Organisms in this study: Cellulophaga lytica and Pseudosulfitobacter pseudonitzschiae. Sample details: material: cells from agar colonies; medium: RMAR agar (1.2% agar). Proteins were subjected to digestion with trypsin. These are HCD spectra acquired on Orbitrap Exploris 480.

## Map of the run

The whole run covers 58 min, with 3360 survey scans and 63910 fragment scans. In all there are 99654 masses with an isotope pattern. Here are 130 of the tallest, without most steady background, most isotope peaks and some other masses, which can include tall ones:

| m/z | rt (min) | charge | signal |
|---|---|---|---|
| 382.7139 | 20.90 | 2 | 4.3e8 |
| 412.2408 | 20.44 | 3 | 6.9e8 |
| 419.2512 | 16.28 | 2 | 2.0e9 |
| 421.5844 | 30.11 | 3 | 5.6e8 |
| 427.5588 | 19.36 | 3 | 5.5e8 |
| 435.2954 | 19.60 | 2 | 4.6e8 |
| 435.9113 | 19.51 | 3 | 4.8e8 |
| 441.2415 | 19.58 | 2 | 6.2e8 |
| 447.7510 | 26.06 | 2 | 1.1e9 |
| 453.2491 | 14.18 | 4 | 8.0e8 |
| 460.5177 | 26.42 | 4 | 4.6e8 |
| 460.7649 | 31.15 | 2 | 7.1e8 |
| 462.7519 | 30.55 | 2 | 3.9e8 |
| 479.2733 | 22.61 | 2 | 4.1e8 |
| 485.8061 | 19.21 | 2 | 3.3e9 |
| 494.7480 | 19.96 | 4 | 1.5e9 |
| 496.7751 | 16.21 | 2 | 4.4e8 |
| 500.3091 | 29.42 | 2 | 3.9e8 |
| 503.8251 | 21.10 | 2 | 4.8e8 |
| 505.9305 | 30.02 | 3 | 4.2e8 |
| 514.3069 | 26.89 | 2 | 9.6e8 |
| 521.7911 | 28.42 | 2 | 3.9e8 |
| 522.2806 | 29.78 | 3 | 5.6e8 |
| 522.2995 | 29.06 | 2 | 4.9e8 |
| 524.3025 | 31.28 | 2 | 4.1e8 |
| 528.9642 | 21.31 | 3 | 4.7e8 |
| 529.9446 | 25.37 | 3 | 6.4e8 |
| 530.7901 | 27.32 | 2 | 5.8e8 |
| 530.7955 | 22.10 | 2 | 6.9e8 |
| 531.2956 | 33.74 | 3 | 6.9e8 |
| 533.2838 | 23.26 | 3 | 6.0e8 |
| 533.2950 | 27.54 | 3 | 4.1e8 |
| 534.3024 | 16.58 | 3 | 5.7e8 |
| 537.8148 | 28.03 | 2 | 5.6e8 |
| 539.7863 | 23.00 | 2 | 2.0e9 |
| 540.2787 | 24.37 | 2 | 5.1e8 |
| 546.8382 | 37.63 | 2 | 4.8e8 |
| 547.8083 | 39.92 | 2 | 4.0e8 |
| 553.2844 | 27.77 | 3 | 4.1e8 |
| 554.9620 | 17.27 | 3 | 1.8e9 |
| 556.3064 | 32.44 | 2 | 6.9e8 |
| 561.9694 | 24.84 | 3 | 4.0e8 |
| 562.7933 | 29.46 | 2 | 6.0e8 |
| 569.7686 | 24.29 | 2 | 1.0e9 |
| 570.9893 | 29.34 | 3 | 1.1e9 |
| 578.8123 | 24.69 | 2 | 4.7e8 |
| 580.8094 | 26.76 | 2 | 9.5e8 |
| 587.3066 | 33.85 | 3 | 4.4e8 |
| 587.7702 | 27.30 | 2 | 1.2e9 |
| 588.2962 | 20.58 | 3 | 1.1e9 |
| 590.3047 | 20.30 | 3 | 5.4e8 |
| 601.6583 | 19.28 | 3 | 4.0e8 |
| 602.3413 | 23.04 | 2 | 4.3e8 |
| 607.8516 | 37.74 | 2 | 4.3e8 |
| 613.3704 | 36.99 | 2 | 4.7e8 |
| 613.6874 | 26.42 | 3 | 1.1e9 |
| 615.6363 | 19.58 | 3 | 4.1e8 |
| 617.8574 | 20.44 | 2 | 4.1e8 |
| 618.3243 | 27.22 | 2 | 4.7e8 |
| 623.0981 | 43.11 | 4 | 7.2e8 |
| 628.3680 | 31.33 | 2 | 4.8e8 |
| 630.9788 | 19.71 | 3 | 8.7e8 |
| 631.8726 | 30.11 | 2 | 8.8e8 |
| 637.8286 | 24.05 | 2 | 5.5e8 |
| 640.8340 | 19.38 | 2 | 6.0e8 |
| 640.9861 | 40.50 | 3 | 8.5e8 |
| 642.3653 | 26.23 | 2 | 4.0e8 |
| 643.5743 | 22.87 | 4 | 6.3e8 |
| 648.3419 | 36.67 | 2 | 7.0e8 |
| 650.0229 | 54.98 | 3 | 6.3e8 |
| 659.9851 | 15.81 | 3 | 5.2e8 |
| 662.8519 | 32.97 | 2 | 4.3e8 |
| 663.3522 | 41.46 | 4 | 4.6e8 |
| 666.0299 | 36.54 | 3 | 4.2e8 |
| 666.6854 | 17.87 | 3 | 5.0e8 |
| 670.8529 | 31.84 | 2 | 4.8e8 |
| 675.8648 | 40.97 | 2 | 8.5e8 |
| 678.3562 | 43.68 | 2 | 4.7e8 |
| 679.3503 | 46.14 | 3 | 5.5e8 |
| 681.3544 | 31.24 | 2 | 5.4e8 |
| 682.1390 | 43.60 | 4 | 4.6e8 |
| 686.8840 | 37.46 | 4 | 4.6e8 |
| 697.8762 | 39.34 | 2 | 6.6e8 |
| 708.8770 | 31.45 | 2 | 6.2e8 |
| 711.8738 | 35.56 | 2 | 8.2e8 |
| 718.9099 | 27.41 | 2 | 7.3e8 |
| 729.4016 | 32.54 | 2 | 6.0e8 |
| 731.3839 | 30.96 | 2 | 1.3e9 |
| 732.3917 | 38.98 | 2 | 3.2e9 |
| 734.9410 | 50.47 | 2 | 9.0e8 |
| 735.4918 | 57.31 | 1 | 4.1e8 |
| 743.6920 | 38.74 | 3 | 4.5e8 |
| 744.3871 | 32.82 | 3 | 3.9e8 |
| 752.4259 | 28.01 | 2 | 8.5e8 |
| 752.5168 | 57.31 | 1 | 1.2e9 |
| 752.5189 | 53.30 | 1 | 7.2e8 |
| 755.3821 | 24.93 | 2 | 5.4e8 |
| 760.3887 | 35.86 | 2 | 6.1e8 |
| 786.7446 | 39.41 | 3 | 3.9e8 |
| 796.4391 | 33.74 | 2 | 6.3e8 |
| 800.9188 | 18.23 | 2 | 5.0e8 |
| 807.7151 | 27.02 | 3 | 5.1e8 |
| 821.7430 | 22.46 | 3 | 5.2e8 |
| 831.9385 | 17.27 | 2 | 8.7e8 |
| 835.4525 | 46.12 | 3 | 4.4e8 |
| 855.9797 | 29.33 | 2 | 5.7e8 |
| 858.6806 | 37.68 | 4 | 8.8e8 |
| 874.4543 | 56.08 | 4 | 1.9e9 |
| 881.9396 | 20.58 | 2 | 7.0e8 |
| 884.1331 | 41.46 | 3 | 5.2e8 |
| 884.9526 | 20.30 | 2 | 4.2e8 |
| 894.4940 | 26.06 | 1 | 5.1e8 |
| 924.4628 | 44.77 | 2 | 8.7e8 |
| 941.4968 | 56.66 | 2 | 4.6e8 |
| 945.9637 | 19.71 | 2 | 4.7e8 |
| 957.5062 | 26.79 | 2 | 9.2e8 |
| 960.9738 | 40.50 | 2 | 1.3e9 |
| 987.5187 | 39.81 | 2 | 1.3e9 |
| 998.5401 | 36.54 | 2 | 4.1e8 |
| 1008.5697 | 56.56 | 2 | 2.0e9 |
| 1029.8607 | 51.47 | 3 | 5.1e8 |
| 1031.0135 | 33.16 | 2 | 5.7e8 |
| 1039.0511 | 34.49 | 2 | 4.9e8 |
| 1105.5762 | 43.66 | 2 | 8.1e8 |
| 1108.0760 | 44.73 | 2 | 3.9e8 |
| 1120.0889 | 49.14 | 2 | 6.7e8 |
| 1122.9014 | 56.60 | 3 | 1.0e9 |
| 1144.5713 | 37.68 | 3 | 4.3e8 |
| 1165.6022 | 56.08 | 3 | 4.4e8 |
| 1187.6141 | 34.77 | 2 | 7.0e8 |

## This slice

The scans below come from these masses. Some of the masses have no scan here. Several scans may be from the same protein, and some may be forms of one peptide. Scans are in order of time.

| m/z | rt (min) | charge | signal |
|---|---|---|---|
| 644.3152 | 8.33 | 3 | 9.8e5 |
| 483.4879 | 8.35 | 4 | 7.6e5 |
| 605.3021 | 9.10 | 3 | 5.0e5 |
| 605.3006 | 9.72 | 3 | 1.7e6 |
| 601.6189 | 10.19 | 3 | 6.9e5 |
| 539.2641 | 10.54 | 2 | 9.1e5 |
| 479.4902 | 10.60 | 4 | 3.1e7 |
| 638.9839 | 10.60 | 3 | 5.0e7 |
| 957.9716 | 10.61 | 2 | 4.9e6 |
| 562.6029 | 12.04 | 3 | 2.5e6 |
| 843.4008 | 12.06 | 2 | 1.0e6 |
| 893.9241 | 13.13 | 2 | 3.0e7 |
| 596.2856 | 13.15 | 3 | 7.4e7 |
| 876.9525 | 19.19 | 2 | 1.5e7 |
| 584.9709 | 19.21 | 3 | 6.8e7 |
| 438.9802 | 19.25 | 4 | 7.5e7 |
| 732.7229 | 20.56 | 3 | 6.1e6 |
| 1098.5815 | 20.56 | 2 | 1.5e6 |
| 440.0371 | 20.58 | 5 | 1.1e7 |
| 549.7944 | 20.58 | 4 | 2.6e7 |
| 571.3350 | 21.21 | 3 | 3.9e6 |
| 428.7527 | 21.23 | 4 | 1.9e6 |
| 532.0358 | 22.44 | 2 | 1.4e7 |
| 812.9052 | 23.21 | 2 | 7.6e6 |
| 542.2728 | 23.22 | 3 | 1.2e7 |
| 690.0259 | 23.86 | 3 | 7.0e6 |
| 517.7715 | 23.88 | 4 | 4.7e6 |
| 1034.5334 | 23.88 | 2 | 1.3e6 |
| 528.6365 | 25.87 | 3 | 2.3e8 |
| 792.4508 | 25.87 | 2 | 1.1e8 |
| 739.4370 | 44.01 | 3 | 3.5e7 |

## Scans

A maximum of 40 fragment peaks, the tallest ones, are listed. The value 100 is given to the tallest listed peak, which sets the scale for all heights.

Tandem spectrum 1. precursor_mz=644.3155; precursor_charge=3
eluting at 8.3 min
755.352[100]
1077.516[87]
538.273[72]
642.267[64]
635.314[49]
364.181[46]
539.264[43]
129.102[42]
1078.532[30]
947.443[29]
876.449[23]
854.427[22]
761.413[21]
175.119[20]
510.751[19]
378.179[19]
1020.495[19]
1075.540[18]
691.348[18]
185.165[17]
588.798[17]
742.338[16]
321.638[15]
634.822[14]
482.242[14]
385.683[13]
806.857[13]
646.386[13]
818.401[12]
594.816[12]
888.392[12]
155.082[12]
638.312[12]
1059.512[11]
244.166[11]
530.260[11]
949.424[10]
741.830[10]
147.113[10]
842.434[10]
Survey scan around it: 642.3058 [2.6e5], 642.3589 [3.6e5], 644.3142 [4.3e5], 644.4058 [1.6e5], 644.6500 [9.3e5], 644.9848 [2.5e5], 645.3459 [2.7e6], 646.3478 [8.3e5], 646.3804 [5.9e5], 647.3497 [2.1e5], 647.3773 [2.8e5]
Peptide call: TM[+15.9949]GHAGAIVGGSDDTAQAKK (0.90)
Annotated peaks:
  147.113 y1
  646.386 y6
  761.413 y7
  876.449 y8
  482.242 y9^2+
  1020.495 y10
  510.751 y10^2+
  1077.516 y11
  539.264 y11^2+
  588.798 y12^2+
  642.267 b7
  321.638 b7^2+
  755.352 b8
  378.179 b8^2+
  854.427 b9
  129.102 y1-H2O
  1059.512 y11-H2O
  530.260 y11-H2O^2+
  638.312 precursor-H2O^3+

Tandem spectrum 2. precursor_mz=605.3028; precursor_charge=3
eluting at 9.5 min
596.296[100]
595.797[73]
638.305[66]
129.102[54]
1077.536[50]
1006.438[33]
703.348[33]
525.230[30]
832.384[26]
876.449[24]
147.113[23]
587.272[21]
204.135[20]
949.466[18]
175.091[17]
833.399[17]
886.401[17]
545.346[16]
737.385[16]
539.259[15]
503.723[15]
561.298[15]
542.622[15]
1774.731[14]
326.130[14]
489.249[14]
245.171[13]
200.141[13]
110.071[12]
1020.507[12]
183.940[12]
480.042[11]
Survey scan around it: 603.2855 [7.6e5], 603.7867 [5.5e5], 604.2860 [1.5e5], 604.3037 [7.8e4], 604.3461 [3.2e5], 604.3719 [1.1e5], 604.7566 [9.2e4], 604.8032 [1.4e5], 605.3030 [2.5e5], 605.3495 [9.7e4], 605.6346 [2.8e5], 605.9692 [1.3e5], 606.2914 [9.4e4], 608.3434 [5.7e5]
Relative to scan 1, the neutral mass is about 117.04 Da lighter. Shared peaks include that scan's y1, y8, y10, y11 and y11^2+. Shifted by that mass: scan 1's b7 to 525.230 (b6 here), b8 to 638.305 (b7 here), b9 to 737.385 (b8 here).
Peptide call: MGHAGAIVGGSDDTAQAKK (0.90)
Annotated peaks:
  147.113 y1
  545.346 y5
  876.449 y8
  1020.507 y10
  1077.536 y11
  539.259 y11^2+
  326.130 b3
  525.230 b6
  638.305 b7
  737.385 b8
  129.102 y1-H2O
  110.071 imm. H

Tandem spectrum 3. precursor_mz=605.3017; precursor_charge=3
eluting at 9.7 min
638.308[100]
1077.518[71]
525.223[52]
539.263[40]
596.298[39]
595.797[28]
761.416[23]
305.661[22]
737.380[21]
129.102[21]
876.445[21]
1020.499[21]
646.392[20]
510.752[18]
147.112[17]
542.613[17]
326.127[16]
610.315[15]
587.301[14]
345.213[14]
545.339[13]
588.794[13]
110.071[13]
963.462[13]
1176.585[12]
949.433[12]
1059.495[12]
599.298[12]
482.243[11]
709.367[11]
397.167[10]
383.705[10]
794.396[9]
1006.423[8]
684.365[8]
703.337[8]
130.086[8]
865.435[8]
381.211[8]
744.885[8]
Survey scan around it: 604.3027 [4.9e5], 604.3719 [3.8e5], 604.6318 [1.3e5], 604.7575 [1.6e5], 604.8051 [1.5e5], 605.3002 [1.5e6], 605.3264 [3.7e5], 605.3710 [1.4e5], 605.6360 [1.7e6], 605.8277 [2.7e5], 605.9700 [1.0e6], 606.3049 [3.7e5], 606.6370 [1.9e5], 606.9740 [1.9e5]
Same precursor as scan 2 and at about the same time. Recurring here: that scan's b7, b8, y1, y5, y8, y10, y11 and y11^2+.
Peptide call: MGHAGAIVGGSDDTAQAKK (0.99)
Annotated peaks:
  147.112 y1
  545.339 y5
  646.392 y6
  761.416 y7
  381.211 y7^2+
  876.445 y8
  963.462 y9
  482.243 y9^2+
  1020.499 y10
  510.752 y10^2+
  1077.518 y11
  539.263 y11^2+
  1176.585 y12
  588.794 y12^2+
  709.367 y15^2+
  744.885 y16^2+
  542.613 y17^3+
  326.127 b3
  397.167 b4
  525.223 b6
  638.308 b7
  737.380 b8
  794.396 b9
  129.102 y1-H2O
  130.086 y1-NH3
  1059.495 y11-H2O
  610.315 a7
  599.298 precursor-H2O^3+
  110.071 imm. H

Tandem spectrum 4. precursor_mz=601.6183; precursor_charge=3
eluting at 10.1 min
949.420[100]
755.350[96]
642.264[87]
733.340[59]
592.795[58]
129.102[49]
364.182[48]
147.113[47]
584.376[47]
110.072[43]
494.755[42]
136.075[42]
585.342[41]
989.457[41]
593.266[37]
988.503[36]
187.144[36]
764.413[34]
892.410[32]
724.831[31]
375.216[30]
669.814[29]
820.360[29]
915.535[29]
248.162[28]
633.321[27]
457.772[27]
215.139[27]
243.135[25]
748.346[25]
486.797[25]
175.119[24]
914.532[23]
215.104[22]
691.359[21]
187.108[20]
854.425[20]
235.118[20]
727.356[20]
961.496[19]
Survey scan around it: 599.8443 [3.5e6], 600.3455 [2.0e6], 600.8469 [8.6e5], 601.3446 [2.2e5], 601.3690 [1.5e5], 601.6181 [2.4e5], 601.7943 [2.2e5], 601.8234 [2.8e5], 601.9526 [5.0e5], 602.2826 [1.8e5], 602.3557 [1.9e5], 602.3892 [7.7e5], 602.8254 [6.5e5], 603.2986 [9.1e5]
Against scan 1, this peptide measures about 128.09 Da lighter. The peaks in common include scan 1's b7, b8, b9 and y1. Moved by the same mass: scan 1's y7 to 633.321 (y6 here), y8 to 748.346 (y7 here), y10 to 892.410 (y9 here), y11 to 949.420 (y10 here).
Peptide call: TM[+15.9949]GHAGAIVGGSDDTAQAK (0.90)
Annotated peaks:
  147.113 y1
  633.321 y6
  748.346 y7
  892.410 y9
  949.420 y10
  642.264 b7
  755.350 b8
  854.425 b9
  129.102 y1-H2O
  820.360 b18-NH3^2+
  727.356 a8
  110.072 imm. H

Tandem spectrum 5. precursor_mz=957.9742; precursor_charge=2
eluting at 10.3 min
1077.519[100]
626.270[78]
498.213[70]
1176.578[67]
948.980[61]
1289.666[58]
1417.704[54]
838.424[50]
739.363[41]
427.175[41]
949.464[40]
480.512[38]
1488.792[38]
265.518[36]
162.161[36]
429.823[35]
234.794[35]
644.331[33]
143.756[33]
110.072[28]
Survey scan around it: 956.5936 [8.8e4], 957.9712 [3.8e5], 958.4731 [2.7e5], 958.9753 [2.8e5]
Compared with scan 1, the neutral mass is about 15.99 Da lighter. Shared peaks include scan 1's y11. Moved by the same mass: that scan's b7 to 626.270, b8 to 739.363, b9 to 838.424.
Peptide call: TMGHAGAIVGGSDDTAQAKK (0.90)
Annotated peaks:
  1077.519 y11
  1176.578 y12
  1289.666 y13
  1417.704 y15
  427.175 b4
  498.213 b5
  626.270 b7
  739.363 b8
  838.424 b9
  949.464 precursor-NH3^2+
  110.072 imm. H

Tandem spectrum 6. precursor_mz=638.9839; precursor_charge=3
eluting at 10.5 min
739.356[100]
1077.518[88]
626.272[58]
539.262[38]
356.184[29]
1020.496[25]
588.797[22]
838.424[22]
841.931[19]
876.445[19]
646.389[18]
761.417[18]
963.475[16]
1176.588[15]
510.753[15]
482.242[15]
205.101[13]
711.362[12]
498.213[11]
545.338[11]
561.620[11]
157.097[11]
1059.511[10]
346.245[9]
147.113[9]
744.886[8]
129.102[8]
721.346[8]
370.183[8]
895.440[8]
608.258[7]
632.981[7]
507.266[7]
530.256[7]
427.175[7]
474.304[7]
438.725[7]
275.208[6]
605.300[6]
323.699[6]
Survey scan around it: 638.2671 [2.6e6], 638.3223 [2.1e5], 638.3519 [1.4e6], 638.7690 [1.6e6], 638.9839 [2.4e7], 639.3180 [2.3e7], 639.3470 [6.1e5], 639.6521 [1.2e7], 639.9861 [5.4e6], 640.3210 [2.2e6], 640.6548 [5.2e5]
The same neutral mass as scan 5, at another charge and at about the same time. Recurring here: scan 5's b4, b5, b7, b8, b9, y11 and y12.
Peptide call: TMGHAGAIVGGSDDTAQAKK (0.99)
Annotated peaks:
  147.113 y1
  275.208 y2
  346.245 y3
  474.304 y4
  545.338 y5
  646.389 y6
  323.699 y6^2+
  761.417 y7
  876.445 y8
  438.725 y8^2+
  963.475 y9
  482.242 y9^2+
  1020.496 y10
  510.753 y10^2+
  1077.518 y11
  539.262 y11^2+
  1176.588 y12
  588.797 y12^2+
  744.886 y16^2+
  841.931 y18^2+
  561.620 y18^3+
  605.300 y19^3+
  427.175 b4
  498.213 b5
  626.272 b7
  739.356 b8
  370.183 b8^2+
  838.424 b9
  895.440 b10
  129.102 y1-H2O
  1059.511 y11-H2O
  530.256 y11-H2O^2+
  608.258 b7-H2O
  721.346 b8-H2O
  205.101 a2
  711.362 a8
  632.981 precursor-H2O^3+
  157.097 internal VG

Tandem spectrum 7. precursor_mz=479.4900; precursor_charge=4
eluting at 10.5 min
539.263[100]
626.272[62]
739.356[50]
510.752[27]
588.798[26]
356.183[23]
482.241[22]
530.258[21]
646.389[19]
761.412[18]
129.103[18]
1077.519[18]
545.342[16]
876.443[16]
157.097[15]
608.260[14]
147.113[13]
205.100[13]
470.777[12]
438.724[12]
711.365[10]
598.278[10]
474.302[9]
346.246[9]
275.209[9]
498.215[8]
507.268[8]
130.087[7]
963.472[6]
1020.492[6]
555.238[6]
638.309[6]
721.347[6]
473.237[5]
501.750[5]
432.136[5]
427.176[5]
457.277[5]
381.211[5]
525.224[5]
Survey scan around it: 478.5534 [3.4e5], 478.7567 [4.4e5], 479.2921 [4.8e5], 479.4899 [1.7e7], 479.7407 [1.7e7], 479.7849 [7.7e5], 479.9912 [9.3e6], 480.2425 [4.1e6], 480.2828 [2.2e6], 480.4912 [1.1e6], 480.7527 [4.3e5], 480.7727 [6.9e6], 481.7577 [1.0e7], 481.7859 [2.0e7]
Same neutral mass as scan 6, in a different charge state and at about the same time. Recurring here: scan 6's y8^2+, y9, y9^2+, y10, y10^2+, y11, y11^2+ and y12^2+.
Peptide call: TMGHAGAIVGGSDDTAQAKK (0.99)
Annotated peaks:
  147.113 y1
  275.209 y2
  346.246 y3
  474.302 y4
  545.342 y5
  646.389 y6
  761.412 y7
  381.211 y7^2+
  876.443 y8
  438.724 y8^2+
  963.472 y9
  482.241 y9^2+
  1020.492 y10
  510.752 y10^2+
  1077.519 y11
  539.263 y11^2+
  588.798 y12^2+
  427.176 b4
  498.215 b5
  555.238 b6
  626.272 b7
  739.356 b8
  129.103 y1-H2O
  130.087 y1-NH3
  457.277 y4-NH3
  473.237 y9-H2O^2+
  501.750 y10-H2O^2+
  530.258 y11-H2O^2+
  608.260 b7-H2O
  721.347 b8-H2O
  205.100 a2
  598.278 a7
  711.365 a8
  157.097 internal VG

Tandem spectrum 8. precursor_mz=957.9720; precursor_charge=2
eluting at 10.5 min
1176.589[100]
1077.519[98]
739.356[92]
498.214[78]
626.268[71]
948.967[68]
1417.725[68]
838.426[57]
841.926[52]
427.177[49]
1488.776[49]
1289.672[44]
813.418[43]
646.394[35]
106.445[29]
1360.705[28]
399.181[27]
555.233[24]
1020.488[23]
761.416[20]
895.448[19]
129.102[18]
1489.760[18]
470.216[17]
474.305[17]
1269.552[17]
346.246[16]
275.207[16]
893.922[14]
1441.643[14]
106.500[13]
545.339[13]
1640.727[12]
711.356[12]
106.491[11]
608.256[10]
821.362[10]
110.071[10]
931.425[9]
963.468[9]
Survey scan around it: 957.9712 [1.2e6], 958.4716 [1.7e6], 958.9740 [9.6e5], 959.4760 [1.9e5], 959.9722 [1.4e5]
The same neutral mass as scan 6, in a different charge state and at about the same time. Recurring here: that scan's y5, y6, y7, y9, y10, y11, y12 and y18^2+.
Peptide call: TMGHAGAIVGGSDDTAQAKK (0.99)
Annotated peaks:
  275.207 y2
  346.246 y3
  474.305 y4
  545.339 y5
  646.394 y6
  761.416 y7
  963.468 y9
  1020.488 y10
  1077.519 y11
  1176.589 y12
  1289.672 y13
  1360.705 y14
  1417.725 y15
  1488.776 y16
  813.418 y17^2+
  841.926 y18^2+
  427.177 b4
  498.214 b5
  555.233 b6
  626.268 b7
  739.356 b8
  838.426 b9
  895.448 b10
  1269.552 b14
  1441.643 b16
  1640.727 b18
  129.102 y1-H2O
  608.256 b7-H2O
  399.181 a4
  470.216 a5
  948.967 precursor-H2O^2+
  110.071 imm. H

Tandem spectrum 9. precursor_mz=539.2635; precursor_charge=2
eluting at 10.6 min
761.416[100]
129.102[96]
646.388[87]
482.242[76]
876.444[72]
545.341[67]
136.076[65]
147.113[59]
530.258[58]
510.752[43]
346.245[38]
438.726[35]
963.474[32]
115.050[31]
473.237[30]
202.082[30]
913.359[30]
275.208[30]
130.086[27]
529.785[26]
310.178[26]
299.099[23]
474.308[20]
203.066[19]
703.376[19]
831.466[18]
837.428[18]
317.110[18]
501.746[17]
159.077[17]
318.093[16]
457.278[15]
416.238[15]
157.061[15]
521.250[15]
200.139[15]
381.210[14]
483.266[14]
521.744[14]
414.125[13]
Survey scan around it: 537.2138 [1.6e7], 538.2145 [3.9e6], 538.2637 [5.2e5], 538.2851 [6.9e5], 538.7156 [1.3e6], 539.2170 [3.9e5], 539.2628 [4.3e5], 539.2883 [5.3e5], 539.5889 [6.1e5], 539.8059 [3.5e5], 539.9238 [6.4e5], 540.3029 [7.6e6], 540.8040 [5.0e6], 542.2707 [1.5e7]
Against scan 3, the neutral mass is about 736.37 Da lighter. The peaks in common include scan 3's y5, y6, y7, y7^2+, y8, y9, y9^2+ and y10^2+.
Peptide call: GGSDDTAQAKK (0.99)
Annotated peaks:
  147.113 y1
  275.208 y2
  346.245 y3
  474.308 y4
  545.341 y5
  646.388 y6
  761.416 y7
  381.210 y7^2+
  876.444 y8
  438.726 y8^2+
  963.474 y9
  482.242 y9^2+
  510.752 y10^2+
  115.050 b2
  202.082 b3
  317.110 b4
  129.102 y1-H2O
  130.086 y1-NH3
  457.278 y4-NH3
  473.237 y9-H2O^2+
  501.746 y10-H2O^2+
  299.099 b4-H2O
  414.125 b5-H2O
  530.258 precursor-H2O^2+
  200.139 internal AK
  203.066 internal SD
  318.093 internal SDD

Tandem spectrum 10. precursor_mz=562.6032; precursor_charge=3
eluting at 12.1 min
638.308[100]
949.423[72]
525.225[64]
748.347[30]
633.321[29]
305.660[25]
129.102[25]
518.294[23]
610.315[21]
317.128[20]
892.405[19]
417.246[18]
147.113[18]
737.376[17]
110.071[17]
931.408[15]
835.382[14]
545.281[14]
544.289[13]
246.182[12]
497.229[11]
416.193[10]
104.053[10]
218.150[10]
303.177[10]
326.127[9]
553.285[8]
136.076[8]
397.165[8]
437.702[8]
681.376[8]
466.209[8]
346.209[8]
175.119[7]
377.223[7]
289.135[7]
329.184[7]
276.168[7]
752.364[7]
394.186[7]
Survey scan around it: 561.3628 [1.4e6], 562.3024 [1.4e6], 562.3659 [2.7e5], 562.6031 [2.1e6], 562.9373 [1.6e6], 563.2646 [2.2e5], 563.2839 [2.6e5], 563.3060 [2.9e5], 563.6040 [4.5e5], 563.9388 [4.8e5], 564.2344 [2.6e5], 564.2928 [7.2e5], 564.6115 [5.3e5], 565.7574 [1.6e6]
Relative to scan 3, this peptide measures about 128.10 Da lighter. Recurring here: that scan's b3, b4, b6, b7, b8 and y1. Shifted by that mass: scan 3's y5 to 417.246 (y4 here), y6 to 518.294 (y5 here), y7 to 633.321 (y6 here), y8 to 748.347 (y7 here), y9 to 835.382 (y8 here).
Peptide call: MGHAGAIVGGSDDTAQAK (0.99)
Annotated peaks:
  147.113 y1
  218.150 y2
  346.209 y3
  417.246 y4
  518.294 y5
  633.321 y6
  748.347 y7
  835.382 y8
  892.405 y9
  949.423 y10
  326.127 b3
  397.165 b4
  525.225 b6
  638.308 b7
  737.376 b8
  129.102 y1-H2O
  329.184 y3-NH3
  437.702 y9-H2O^2+
  931.408 y10-H2O
  466.209 y10-H2O^2+
  497.229 a6
  610.315 a7
  104.053 imm. M
  110.071 imm. H

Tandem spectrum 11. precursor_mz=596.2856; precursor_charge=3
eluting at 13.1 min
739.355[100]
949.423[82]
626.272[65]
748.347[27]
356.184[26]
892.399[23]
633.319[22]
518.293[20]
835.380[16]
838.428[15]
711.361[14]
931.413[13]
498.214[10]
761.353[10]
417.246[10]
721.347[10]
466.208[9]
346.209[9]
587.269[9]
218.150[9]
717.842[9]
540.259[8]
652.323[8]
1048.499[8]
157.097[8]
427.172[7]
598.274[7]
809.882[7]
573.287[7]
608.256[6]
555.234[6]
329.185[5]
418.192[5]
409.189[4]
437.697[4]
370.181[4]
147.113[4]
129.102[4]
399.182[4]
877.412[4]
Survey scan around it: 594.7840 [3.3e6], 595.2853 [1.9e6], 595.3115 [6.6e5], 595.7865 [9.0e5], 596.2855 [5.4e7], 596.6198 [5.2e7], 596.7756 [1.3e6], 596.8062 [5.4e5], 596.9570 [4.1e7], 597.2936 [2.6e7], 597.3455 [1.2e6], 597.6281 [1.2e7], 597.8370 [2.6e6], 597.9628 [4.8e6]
Compared with scan 4, the neutral mass is about 16.00 Da lighter. Shared peaks include that scan's y1, y6, y7, y9 and y10. Shifted by that mass: that scan's b7 to 626.272, b8 to 739.355, b9 to 838.428.
Peptide call: TMGHAGAIVGGSDDTAQAK (0.99)
Annotated peaks:
  147.113 y1
  218.150 y2
  346.209 y3
  417.246 y4
  518.293 y5
  633.319 y6
  748.347 y7
  835.380 y8
  418.192 y8^2+
  892.399 y9
  949.423 y10
  1048.499 y11
  427.172 b4
  498.214 b5
  555.234 b6
  626.272 b7
  739.355 b8
  370.181 b8^2+
  838.428 b9
  129.102 y1-H2O
  329.185 y3-NH3
  409.189 y8-H2O^2+
  437.697 y9-H2O^2+
  931.413 y10-H2O
  466.208 y10-H2O^2+
  608.256 b7-H2O
  721.347 b8-H2O
  399.182 a4
  598.274 a7
  711.361 a8
  157.097 internal VG

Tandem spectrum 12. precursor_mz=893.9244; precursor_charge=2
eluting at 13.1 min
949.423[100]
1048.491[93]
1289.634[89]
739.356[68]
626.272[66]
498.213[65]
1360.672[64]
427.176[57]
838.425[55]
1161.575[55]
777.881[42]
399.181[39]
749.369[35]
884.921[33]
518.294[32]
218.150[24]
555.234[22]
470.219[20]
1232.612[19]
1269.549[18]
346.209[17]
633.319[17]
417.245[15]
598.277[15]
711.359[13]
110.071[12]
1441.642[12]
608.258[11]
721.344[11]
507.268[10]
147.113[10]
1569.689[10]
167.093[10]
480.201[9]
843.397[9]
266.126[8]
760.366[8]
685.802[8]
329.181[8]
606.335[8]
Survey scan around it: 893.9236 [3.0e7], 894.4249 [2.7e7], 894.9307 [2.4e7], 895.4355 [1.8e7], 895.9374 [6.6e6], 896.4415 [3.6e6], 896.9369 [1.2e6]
Same neutral mass as scan 11, at another charge and at about the same time. The peaks in common include scan 11's y1, y2, y3, y4, y5, y6, y10 and y11.
Peptide call: TMGHAGAIVGGSDDTAQAK (0.99)
Annotated peaks:
  147.113 y1
  218.150 y2
  346.209 y3
  417.245 y4
  518.294 y5
  633.319 y6
  949.423 y10
  1048.491 y11
  1161.575 y12
  1232.612 y13
  1289.634 y14
  1360.672 y15
  749.369 y16^2+
  777.881 y17^2+
  843.397 y18^2+
  427.176 b4
  498.213 b5
  555.234 b6
  626.272 b7
  739.356 b8
  838.425 b9
  1269.549 b14
  685.802 b15^2+
  1441.642 b16
  1569.689 b17
  329.181 y3-NH3
  480.201 b5-H2O
  608.258 b7-H2O
  721.344 b8-H2O
  399.181 a4
  470.219 a5
  598.277 a7
  711.359 a8
  884.921 precursor-H2O^2+
  266.126 internal GHA
  110.071 imm. H

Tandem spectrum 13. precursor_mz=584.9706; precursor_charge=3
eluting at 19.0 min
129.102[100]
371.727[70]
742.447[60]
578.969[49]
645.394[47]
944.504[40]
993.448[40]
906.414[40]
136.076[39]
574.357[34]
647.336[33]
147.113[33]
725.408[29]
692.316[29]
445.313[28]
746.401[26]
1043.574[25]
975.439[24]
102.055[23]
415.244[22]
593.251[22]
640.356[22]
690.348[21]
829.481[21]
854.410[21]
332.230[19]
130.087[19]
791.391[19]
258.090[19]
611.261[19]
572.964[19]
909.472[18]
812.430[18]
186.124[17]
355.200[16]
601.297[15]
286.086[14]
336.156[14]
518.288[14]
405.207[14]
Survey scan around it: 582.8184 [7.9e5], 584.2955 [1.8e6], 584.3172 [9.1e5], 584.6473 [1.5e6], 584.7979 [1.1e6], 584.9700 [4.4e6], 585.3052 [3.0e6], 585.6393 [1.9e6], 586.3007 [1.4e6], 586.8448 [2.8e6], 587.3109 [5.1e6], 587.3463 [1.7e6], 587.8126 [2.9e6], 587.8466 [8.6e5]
Peptide call: EC[+71.0371]GIHVVDSPAEIGKK (0.90)
Annotated peaks:
  147.113 y1
  332.230 y3
  445.313 y4
  574.357 y5
  645.394 y6
  742.447 y7
  371.727 y7^2+
  829.481 y8
  415.244 y8^2+
  944.504 y9
  1043.574 y10
  640.356 y12^2+
  725.408 y14^2+
  812.430 y15^2+
  611.261 b5
  405.207 b7^2+
  129.102 y1-H2O
  130.087 y1-NH3
  286.086 b2-H2O
  593.251 b5-H2O
  692.316 b6-H2O
  791.391 b7-H2O
  906.414 b8-H2O
  993.448 b9-H2O
  102.055 a1
  578.969 precursor-H2O^3+
  186.124 internal GK

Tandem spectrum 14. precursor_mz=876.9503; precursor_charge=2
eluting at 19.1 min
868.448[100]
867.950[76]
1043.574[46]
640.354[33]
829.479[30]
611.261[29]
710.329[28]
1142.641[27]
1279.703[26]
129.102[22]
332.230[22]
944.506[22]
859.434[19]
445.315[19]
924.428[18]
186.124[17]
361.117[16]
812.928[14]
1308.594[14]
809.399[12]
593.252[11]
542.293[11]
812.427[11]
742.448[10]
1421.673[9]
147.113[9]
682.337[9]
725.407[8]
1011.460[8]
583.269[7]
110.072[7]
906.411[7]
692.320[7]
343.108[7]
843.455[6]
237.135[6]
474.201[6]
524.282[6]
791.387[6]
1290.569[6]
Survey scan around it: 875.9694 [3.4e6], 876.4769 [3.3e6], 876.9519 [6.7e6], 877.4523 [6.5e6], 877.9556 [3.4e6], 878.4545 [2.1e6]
The same neutral mass as scan 13, at another charge and at about the same time. The peaks in common include that scan's y4, y7, y8, y9, y10, y12^2+, y14^2+ and y15^2+.
Peptide call: EC[+71.0371]GIHVVDSPAEIGKK (0.90)
Annotated peaks:
  147.113 y1
  332.230 y3
  445.315 y4
  742.448 y7
  829.479 y8
  944.506 y9
  1043.574 y10
  1142.641 y11
  1279.703 y12
  640.354 y12^2+
  725.407 y14^2+
  812.427 y15^2+
  361.117 b3
  474.201 b4
  611.261 b5
  710.329 b6
  809.399 b7
  924.428 b8
  1011.460 b9
  1308.594 b12
  1421.673 b13
  129.102 y1-H2O
  343.108 b3-H2O
  593.252 b5-H2O
  692.320 b6-H2O
  791.387 b7-H2O
  906.411 b8-H2O
  1290.569 b12-H2O
  583.269 a5
  682.337 a6
  867.950 precursor-H2O^2+
  186.124 internal GK
  237.135 internal HV
  110.072 imm. H
  812.928 y15^2+ M+1
  868.448 precursor-H2O^2+ M+1

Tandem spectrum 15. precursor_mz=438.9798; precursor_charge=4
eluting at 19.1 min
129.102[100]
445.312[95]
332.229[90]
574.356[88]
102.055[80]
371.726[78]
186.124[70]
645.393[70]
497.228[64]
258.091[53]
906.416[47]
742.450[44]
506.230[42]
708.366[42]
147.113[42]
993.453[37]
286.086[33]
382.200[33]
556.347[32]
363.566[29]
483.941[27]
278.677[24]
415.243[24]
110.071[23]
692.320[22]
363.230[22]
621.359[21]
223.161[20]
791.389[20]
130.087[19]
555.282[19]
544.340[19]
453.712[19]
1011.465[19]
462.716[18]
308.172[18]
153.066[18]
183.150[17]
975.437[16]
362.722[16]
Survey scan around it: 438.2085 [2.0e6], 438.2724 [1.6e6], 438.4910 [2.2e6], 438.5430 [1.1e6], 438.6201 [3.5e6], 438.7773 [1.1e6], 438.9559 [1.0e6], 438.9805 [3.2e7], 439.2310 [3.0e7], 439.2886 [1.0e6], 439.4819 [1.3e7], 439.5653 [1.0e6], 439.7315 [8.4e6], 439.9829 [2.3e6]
Same neutral mass as scan 13, at another charge and at about the same time. Recurring here: that scan's y1, y3, y4, y5, y6, y7, y7^2+ and y8^2+.
Peptide call: EC[+71.0371]GIHVVDSPAEIGKK (0.90)
Annotated peaks:
  147.113 y1
  332.229 y3
  445.312 y4
  223.161 y4^2+
  574.356 y5
  645.393 y6
  742.450 y7
  371.726 y7^2+
  415.243 y8^2+
  483.941 y14^3+
  462.716 b8^2+
  1011.465 b9
  506.230 b9^2+
  129.102 y1-H2O
  130.087 y1-NH3
  556.347 y5-H2O
  278.677 y5-H2O^2+
  362.722 y7-H2O^2+
  286.086 b2-H2O
  692.320 b6-H2O
  791.389 b7-H2O
  906.416 b8-H2O
  453.712 b8-H2O^2+
  993.453 b9-H2O
  497.228 b9-H2O^2+
  102.055 a1
  186.124 internal GK
  308.172 internal GIH
  110.071 imm. H

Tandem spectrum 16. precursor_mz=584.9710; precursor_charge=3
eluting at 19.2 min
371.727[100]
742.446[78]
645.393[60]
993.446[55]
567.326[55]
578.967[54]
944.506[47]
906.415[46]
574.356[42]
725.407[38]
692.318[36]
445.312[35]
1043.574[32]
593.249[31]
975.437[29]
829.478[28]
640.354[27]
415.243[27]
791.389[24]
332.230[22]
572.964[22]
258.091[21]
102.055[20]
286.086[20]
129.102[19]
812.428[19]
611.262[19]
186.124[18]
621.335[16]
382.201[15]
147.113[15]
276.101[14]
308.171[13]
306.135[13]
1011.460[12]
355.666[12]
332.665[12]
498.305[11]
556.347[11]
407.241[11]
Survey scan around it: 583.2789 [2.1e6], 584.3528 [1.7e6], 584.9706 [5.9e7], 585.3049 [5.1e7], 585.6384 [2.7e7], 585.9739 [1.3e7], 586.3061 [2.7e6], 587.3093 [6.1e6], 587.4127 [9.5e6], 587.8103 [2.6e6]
The same neutral mass as scan 15, in a different charge state and at about the same time. The peaks in common include that scan's y1, y3, y4, y5, y6, y7, y7^2+ and y8^2+.
Peptide call: EC[+71.0371]GIHVVDSPAEIGKK (0.90)
Annotated peaks:
  147.113 y1
  332.230 y3
  445.312 y4
  574.356 y5
  645.393 y6
  742.446 y7
  371.727 y7^2+
  829.478 y8
  415.243 y8^2+
  944.506 y9
  1043.574 y10
  640.354 y12^2+
  725.407 y14^2+
  812.428 y15^2+
  611.262 b5
  306.135 b5^2+
  355.666 b6^2+
  1011.460 b9
  129.102 y1-H2O
  556.347 y5-H2O
  286.086 b2-H2O
  593.249 b5-H2O
  692.318 b6-H2O
  791.389 b7-H2O
  906.415 b8-H2O
  993.446 b9-H2O
  102.055 a1
  276.101 a2
  578.967 precursor-H2O^3+
  186.124 internal GK
  308.171 internal GIH
  407.241 internal GIHV

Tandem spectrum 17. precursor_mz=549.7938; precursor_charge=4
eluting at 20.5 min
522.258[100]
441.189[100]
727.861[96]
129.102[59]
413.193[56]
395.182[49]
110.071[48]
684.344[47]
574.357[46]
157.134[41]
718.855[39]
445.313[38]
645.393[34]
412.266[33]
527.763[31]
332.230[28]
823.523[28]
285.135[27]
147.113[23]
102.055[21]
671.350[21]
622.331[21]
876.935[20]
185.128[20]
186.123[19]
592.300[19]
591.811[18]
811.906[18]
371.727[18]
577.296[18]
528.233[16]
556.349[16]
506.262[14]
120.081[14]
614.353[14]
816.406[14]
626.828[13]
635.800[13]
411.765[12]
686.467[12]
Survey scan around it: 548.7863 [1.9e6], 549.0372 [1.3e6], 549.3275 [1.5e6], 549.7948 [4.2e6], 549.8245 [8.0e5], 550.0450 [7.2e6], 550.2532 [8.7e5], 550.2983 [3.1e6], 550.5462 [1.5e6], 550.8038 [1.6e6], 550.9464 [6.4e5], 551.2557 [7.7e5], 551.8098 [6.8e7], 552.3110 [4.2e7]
Compared with scan 16, the neutral mass is about 443.25 Da heavier. Recurring here: scan 16's y1, y3, y4, y5, y6 and y7^2+. Shifted by that mass, divided by the ion's charge: that scan's b5^2+ to 527.763 (b9^2+ here), b6^2+ to 577.296 (b10^2+ here).
Peptide call: AIMKEC[+71.0371]GIHVVDSPAEIGKK (0.90)
Annotated peaks:
  147.113 y1
  332.230 y3
  445.313 y4
  574.357 y5
  645.393 y6
  371.727 y7^2+
  671.350 y18^3+
  185.128 b2
  527.763 b9^2+
  577.296 b10^2+
  626.828 b11^2+
  684.344 b12^2+
  727.861 b13^2+
  811.906 b15^2+
  129.102 y1-H2O
  556.349 y5-H2O
  718.855 b13-H2O^2+
  157.134 a2
  186.123 internal GK
  102.055 imm. E
  110.071 imm. H

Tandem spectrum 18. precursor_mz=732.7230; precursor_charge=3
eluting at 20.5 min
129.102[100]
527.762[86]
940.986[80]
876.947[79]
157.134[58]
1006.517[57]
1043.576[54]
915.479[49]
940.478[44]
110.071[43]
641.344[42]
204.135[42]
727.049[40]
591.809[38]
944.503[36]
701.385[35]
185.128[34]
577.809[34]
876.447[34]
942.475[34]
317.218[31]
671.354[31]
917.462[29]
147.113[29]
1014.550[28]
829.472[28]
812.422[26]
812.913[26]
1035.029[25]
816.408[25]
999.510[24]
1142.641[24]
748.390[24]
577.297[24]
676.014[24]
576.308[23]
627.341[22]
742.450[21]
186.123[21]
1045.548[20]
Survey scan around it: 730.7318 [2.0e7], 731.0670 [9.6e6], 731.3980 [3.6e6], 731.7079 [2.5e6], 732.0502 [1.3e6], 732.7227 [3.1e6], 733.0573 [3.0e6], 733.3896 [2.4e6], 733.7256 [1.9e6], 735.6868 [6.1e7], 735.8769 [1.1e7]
Peptide call: KAIMKEC[+71.0371]GIHVVDSPAEIGK (0.90)
Annotated peaks:
  147.113 y1
  204.135 y2
  317.218 y3
  701.385 y7
  816.408 y8
  915.479 y9
  1014.550 y10
  576.308 y11^2+
  812.913 y15^2+
  876.947 y16^2+
  942.475 y17^2+
  1045.548 b9
  591.809 b10^2+
  641.344 b11^2+
  748.390 b13^2+
  940.478 b17^2+
  129.102 y1-H2O
  186.123 y2-H2O
  727.049 precursor-NH3^3+
  157.134 internal AI-CO
  185.128 internal AI
  110.071 imm. H
  940.986 b17^2+ M+1

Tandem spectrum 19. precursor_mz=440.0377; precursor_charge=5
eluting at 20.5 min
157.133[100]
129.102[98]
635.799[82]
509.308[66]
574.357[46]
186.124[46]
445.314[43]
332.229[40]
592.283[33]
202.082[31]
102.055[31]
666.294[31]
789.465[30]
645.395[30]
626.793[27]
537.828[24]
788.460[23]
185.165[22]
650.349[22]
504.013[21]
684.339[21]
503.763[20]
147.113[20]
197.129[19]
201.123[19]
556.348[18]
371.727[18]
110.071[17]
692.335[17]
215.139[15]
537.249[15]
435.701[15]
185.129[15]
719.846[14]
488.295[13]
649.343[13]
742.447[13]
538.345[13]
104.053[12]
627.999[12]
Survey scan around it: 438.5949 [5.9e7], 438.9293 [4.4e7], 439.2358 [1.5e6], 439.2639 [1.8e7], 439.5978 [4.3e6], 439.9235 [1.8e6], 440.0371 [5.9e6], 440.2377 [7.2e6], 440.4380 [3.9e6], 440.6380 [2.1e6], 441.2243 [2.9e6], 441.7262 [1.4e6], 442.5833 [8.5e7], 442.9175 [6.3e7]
Same neutral mass as scan 17, in a different charge state and at about the same time. Recurring here: that scan's b2, b12^2+, y1, y3, y4, y5, y6 and y7^2+.
Peptide call: AIMKEC[+71.0371]GIHVVDSPAEIGKK (0.90)
Annotated peaks:
  147.113 y1
  332.229 y3
  445.314 y4
  574.357 y5
  645.395 y6
  742.447 y7
  371.727 y7^2+
  185.129 b2
  684.339 b12^2+
  129.102 y1-H2O
  556.348 y5-H2O
  157.133 a2
  102.055 imm. E
  104.053 imm. M
  110.071 imm. H

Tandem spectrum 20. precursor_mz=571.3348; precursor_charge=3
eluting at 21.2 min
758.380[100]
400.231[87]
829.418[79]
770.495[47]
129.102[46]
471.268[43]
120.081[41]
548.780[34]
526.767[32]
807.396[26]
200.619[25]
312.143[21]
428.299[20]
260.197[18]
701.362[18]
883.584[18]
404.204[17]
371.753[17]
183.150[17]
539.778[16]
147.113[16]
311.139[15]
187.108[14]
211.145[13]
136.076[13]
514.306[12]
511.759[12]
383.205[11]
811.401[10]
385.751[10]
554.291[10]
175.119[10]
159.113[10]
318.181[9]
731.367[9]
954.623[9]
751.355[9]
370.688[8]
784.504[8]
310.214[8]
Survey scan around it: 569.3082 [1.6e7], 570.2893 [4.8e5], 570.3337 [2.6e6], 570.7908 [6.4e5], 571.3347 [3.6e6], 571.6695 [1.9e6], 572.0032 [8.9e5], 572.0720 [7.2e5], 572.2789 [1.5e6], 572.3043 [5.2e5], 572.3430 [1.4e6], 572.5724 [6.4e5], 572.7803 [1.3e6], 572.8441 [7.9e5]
Peptide call: KKPIVGFIAGETAPAGR (0.99)
Annotated peaks:
  175.119 y1
  400.231 y4
  200.619 y4^2+
  471.268 y5
  701.362 y7
  758.380 y8
  829.418 y9
  129.102 b2^2+
  770.495 b7
  385.751 b7^2+
  883.584 b8
  954.623 b9
  383.205 y4-NH3
  370.688 y8-H2O^2+
  811.401 y9-H2O
  183.150 internal PI-CO
  211.145 internal PI
  310.214 internal PIV
  318.181 internal GFI
  514.306 internal PIVGF
  120.081 imm. F

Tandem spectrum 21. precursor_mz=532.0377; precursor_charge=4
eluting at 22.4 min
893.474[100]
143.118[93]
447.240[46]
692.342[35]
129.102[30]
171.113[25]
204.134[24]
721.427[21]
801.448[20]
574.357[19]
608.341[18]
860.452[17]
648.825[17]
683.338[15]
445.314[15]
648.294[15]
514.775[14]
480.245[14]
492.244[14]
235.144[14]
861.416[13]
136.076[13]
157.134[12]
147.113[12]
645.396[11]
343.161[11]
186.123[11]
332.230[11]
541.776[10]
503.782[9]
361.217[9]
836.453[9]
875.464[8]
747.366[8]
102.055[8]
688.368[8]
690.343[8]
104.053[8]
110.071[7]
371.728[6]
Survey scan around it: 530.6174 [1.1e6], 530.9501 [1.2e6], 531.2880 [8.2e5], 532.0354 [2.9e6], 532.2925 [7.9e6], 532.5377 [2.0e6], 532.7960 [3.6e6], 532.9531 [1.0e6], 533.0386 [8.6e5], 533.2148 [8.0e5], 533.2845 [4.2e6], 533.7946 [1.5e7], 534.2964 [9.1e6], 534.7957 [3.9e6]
Relative to scan 17, this peptide measures about 71.02 Da lighter. The peaks in common include scan 17's y1, y3, y4, y5, y6 and y7^2+. Shifted by that mass, divided by the ion's charge: scan 17's b9^2+ to 492.244, b10^2+ to 541.776, b12^2+ to 648.825, b13^2+ to 692.342.
Peptide call: AIMKECGIHVVDSPAEIGKK (0.90)
Annotated peaks:
  147.113 y1
  332.230 y3
  445.314 y4
  574.357 y5
  645.396 y6
  371.728 y7^2+
  492.244 b9^2+
  541.776 b10^2+
  648.825 b12^2+
  692.342 b13^2+
  129.102 y1-H2O
  683.338 b13-H2O^2+
  157.134 a2
  102.055 imm. E
  104.053 imm. M
  110.071 imm. H

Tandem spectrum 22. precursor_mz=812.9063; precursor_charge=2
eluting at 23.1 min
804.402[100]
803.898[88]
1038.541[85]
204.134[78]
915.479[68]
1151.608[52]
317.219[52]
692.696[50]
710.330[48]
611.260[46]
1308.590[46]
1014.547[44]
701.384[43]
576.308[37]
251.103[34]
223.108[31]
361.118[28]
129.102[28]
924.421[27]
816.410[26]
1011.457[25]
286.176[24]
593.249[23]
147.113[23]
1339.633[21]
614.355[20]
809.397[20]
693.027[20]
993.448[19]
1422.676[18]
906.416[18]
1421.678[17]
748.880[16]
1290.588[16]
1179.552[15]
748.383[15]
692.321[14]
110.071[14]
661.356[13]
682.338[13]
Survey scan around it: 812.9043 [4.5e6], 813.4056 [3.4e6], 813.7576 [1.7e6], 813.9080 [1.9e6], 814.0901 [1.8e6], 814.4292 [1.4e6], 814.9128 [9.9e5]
Compared with scan 14, the neutral mass is about 128.09 Da lighter. Shared peaks include scan 14's b5, b6, b7, b8, b9, b12, b13 and y1. Moved by the same mass: that scan's y4 to 317.219 (y3 here), y7 to 614.355 (y6 here), y8 to 701.384 (y7 here), y9 to 816.410 (y8 here), y10 to 915.479 (y9 here).
Peptide call: EC[+71.0371]GIHVVDSPAEIGK (0.90)
Annotated peaks:
  147.113 y1
  204.134 y2
  317.219 y3
  614.355 y6
  701.384 y7
  816.410 y8
  915.479 y9
  1014.547 y10
  1151.608 y11
  576.308 y11^2+
  661.356 y13^2+
  748.383 y14^2+
  361.118 b3
  611.260 b5
  710.330 b6
  809.397 b7
  924.421 b8
  1011.457 b9
  1179.552 b11
  1308.590 b12
  1421.678 b13
  129.102 y1-H2O
  593.249 b5-H2O
  692.321 b6-H2O
  906.416 b8-H2O
  993.448 b9-H2O
  1290.588 b12-H2O
  682.338 a6
  803.898 precursor-H2O^2+
  110.071 imm. H
  748.880 y14^2+ M+1
  804.402 precursor-H2O^2+ M+1
  1422.676 b13 M+1

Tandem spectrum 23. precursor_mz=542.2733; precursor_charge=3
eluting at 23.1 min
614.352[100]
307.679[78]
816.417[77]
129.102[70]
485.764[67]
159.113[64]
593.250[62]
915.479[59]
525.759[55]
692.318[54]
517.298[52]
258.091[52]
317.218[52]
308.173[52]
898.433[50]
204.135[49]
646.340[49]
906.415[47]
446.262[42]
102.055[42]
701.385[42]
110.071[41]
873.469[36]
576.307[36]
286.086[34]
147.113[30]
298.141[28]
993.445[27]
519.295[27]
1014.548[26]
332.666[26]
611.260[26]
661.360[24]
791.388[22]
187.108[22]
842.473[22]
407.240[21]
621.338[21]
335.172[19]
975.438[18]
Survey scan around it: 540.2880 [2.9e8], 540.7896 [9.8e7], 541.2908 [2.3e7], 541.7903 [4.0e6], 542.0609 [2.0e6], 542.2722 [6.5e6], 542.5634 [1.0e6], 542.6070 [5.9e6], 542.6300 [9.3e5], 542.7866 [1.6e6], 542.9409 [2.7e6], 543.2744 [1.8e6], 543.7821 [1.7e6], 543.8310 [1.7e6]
Same neutral mass as scan 22, at another charge and at about the same time. The peaks in common include that scan's y3, y6, y7, y8, y9, y10, y11^2+ and y13^2+.
Peptide call: EC[+71.0371]GIHVVDSPAEIGK (0.90)
Annotated peaks:
  147.113 y1
  204.135 y2
  317.218 y3
  159.113 y3^2+
  446.262 y4
  517.298 y5
  614.352 y6
  307.679 y6^2+
  701.385 y7
  816.417 y8
  915.479 y9
  1014.548 y10
  576.307 y11^2+
  661.360 y13^2+
  611.260 b5
  129.102 y1-H2O
  187.108 y2-NH3
  286.086 b2-H2O
  593.250 b5-H2O
  692.318 b6-H2O
  791.388 b7-H2O
  906.415 b8-H2O
  993.445 b9-H2O
  102.055 a1
  298.141 internal PAE
  308.173 internal GIH
  407.240 internal GIHV
  110.071 imm. H

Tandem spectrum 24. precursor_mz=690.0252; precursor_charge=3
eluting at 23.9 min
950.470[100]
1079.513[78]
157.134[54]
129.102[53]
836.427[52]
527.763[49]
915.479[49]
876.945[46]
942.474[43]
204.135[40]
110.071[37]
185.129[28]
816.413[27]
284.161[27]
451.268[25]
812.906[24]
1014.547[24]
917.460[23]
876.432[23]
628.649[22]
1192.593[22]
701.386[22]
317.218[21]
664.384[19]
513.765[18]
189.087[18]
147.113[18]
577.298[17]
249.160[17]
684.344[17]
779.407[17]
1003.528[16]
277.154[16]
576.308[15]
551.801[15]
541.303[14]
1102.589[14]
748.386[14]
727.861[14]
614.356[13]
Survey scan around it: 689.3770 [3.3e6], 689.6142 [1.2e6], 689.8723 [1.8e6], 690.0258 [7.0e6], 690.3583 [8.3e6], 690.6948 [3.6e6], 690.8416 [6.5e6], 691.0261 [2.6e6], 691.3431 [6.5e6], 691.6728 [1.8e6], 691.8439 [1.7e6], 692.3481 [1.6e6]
Relative to scan 17, the neutral mass is about 128.09 Da lighter. Recurring here: scan 17's b2, b9^2+, b10^2+, b12^2+, b13^2+ and y1. Shifted by that mass, divided by the ion's charge: scan 17's y3 to 204.135 (y2 here), y4 to 317.218 (y3 here), y18^3+ to 628.649 (y17^3+ here).
Peptide call: AIMKEC[+71.0371]GIHVVDSPAEIGK (0.90)
Annotated peaks:
  147.113 y1
  204.135 y2
  317.218 y3
  614.356 y6
  701.386 y7
  816.413 y8
  915.479 y9
  1014.547 y10
  576.308 y11^2+
  748.386 y14^2+
  812.906 y15^2+
  876.945 y16^2+
  942.474 y17^2+
  628.649 y17^3+
  185.129 b2
  917.460 b8
  527.763 b9^2+
  577.298 b10^2+
  684.344 b12^2+
  727.861 b13^2+
  876.432 b16^2+
  129.102 y1-H2O
  157.134 a2
  110.071 imm. H
Another precursor seems to contribute: TSLENGDNVYLR [z=2] - b2 189.087, y3 451.268, y6 779.407, y7 836.427, y8 950.470, y9 1079.513, y10 1192.593

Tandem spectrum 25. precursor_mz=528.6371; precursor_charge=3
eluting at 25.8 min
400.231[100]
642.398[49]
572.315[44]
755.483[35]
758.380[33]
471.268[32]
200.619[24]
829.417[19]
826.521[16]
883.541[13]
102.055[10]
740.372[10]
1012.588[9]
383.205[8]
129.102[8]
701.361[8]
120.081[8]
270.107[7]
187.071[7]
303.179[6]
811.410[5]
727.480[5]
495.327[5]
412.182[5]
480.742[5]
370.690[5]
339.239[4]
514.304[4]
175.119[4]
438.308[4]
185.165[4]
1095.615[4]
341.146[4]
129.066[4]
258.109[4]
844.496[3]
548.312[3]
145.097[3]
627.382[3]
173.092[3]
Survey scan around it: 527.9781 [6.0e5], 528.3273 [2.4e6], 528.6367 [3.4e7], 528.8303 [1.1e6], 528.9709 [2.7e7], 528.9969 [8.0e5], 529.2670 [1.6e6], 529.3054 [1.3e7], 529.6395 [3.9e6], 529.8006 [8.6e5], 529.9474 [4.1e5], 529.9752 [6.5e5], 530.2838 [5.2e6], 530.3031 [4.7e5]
Relative to scan 20, this peptide measures about 128.09 Da lighter. The peaks in common include that scan's y1, y4, y4^2+, y5, y7, y8 and y9. Moved by the same mass: scan 20's b7 to 642.398 (b6 here), b8 to 755.483 (b7 here), b9 to 826.521 (b8 here).
Peptide call: KPIVGFIAGETAPAGR (0.99)
Annotated peaks:
  175.119 y1
  303.179 y3
  400.231 y4
  200.619 y4^2+
  471.268 y5
  572.315 y6
  701.361 y7
  758.380 y8
  829.417 y9
  339.239 b3
  438.308 b4
  495.327 b5
  642.398 b6
  755.483 b7
  826.521 b8
  883.541 b9
  1012.588 b10
  383.205 y4-NH3
  740.372 y8-H2O
  370.690 y8-H2O^2+
  811.410 y9-H2O
  1095.615 b11-H2O
  548.312 b11-H2O^2+
  129.066 internal AG
  145.097 internal TA-CO
  173.092 internal TA
  187.071 internal GE
  258.109 internal AGE
  514.304 internal PIVGF
  102.055 imm. E
  120.081 imm. F

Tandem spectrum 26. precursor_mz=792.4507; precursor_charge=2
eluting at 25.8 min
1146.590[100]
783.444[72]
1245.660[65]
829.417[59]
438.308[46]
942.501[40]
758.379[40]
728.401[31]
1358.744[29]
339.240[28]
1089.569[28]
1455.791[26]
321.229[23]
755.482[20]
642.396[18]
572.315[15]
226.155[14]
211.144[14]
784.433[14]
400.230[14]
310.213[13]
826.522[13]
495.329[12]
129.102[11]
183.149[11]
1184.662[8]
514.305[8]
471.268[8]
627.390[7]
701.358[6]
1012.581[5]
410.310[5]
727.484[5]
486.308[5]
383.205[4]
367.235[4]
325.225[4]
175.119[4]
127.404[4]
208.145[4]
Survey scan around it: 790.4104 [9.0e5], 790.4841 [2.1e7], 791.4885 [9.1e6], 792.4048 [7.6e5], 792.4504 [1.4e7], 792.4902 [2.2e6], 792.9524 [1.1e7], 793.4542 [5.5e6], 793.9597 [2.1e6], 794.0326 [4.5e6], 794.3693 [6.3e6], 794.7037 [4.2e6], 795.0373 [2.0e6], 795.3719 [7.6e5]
The same neutral mass as scan 25, at another charge and at about the same time. Shared peaks include that scan's b10, y1, y4, y5, y6, y7, y8 and y9.
Peptide call: KPIVGFIAGETAPAGR (0.99)
Annotated peaks:
  175.119 y1
  400.230 y4
  471.268 y5
  572.315 y6
  701.358 y7
  758.379 y8
  829.417 y9
  942.501 y10
  1089.569 y11
  1146.590 y12
  1245.660 y13
  1358.744 y14
  1455.791 y15
  728.401 y15^2+
  226.155 b2
  339.240 b3
  438.308 b4
  495.329 b5
  642.396 b6
  755.482 b7
  826.522 b8
  1012.581 b10
  1184.662 b12
  383.205 y4-NH3
  208.145 b2-H2O
  321.229 b3-H2O
  410.310 a4
  727.484 a7
  783.444 precursor-H2O^2+
  183.149 internal PI-CO
  211.144 internal PI
  310.213 internal PIV
  367.235 internal PIVG
  514.305 internal PIVGF
  627.390 internal PIVGFI

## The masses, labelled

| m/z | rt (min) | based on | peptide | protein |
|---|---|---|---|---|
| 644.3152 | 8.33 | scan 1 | TM[+15.9949]GHAGAIVGGSDDTAQAKK | sucD |
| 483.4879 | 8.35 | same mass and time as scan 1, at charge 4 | TM[+15.9949]GHAGAIVGGSDDTAQAKK | sucD |
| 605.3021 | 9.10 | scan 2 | MGHAGAIVGGSDDTAQAKK | sucD |
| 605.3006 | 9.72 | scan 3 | MGHAGAIVGGSDDTAQAKK | sucD |
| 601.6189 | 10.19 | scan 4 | TM[+15.9949]GHAGAIVGGSDDTAQAK | sucD |
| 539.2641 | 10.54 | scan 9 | GGSDDTAQAKK | sucD |
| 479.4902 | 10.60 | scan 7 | TMGHAGAIVGGSDDTAQAKK | sucD |
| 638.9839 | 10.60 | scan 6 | TMGHAGAIVGGSDDTAQAKK | sucD |
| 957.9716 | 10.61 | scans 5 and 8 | TMGHAGAIVGGSDDTAQAKK | sucD |
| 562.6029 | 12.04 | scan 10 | MGHAGAIVGGSDDTAQAK | sucD |
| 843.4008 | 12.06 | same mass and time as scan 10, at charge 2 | MGHAGAIVGGSDDTAQAK | sucD |
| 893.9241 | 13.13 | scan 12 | TMGHAGAIVGGSDDTAQAK | sucD |
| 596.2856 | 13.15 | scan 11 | TMGHAGAIVGGSDDTAQAK | sucD |
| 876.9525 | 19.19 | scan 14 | EC[+71.0371]GIHVVDSPAEIGKK | sucD |
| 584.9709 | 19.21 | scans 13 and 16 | EC[+71.0371]GIHVVDSPAEIGKK | sucD |
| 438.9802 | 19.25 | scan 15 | EC[+71.0371]GIHVVDSPAEIGKK | sucD |
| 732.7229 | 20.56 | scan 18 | KAIMKEC[+71.0371]GIHVVDSPAEIGK | sucD |
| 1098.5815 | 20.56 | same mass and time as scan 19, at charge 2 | AIMKEC[+71.0371]GIHVVDSPAEIGKK | sucD |
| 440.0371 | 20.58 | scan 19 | AIMKEC[+71.0371]GIHVVDSPAEIGKK | sucD |
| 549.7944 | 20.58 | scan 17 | AIMKEC[+71.0371]GIHVVDSPAEIGKK | sucD |
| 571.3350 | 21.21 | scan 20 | KKPIVGFIAGETAPAGR | sucD |
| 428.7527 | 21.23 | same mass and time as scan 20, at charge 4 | KKPIVGFIAGETAPAGR | sucD |
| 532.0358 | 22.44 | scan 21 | AIMKECGIHVVDSPAEIGKK | sucD |
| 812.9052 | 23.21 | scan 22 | EC[+71.0371]GIHVVDSPAEIGK | sucD |
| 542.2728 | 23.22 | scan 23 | EC[+71.0371]GIHVVDSPAEIGK | sucD |
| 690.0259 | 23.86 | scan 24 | AIMKEC[+71.0371]GIHVVDSPAEIGK | sucD |
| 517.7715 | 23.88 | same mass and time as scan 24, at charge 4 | AIMKEC[+71.0371]GIHVVDSPAEIGK | sucD |
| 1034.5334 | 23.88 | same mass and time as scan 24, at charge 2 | AIMKEC[+71.0371]GIHVVDSPAEIGK | sucD |
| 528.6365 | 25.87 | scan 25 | KPIVGFIAGETAPAGR | sucD |
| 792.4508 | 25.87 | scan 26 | KPIVGFIAGETAPAGR | sucD |
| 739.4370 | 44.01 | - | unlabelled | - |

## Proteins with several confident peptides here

- Scans 1, 2, 3, 4, 5, 6, 7, 8, 9, 10, 11, 12, 13, 14, 15, 16, 17, 18, 19, 20, 21, 22, 23, 24, 25 and 26: 12 peptides of Succinate--CoA ligase [ADP-forming] subunit alpha (sucD, F0RCP9). These scans cover residues 228-284 of its 290 residues.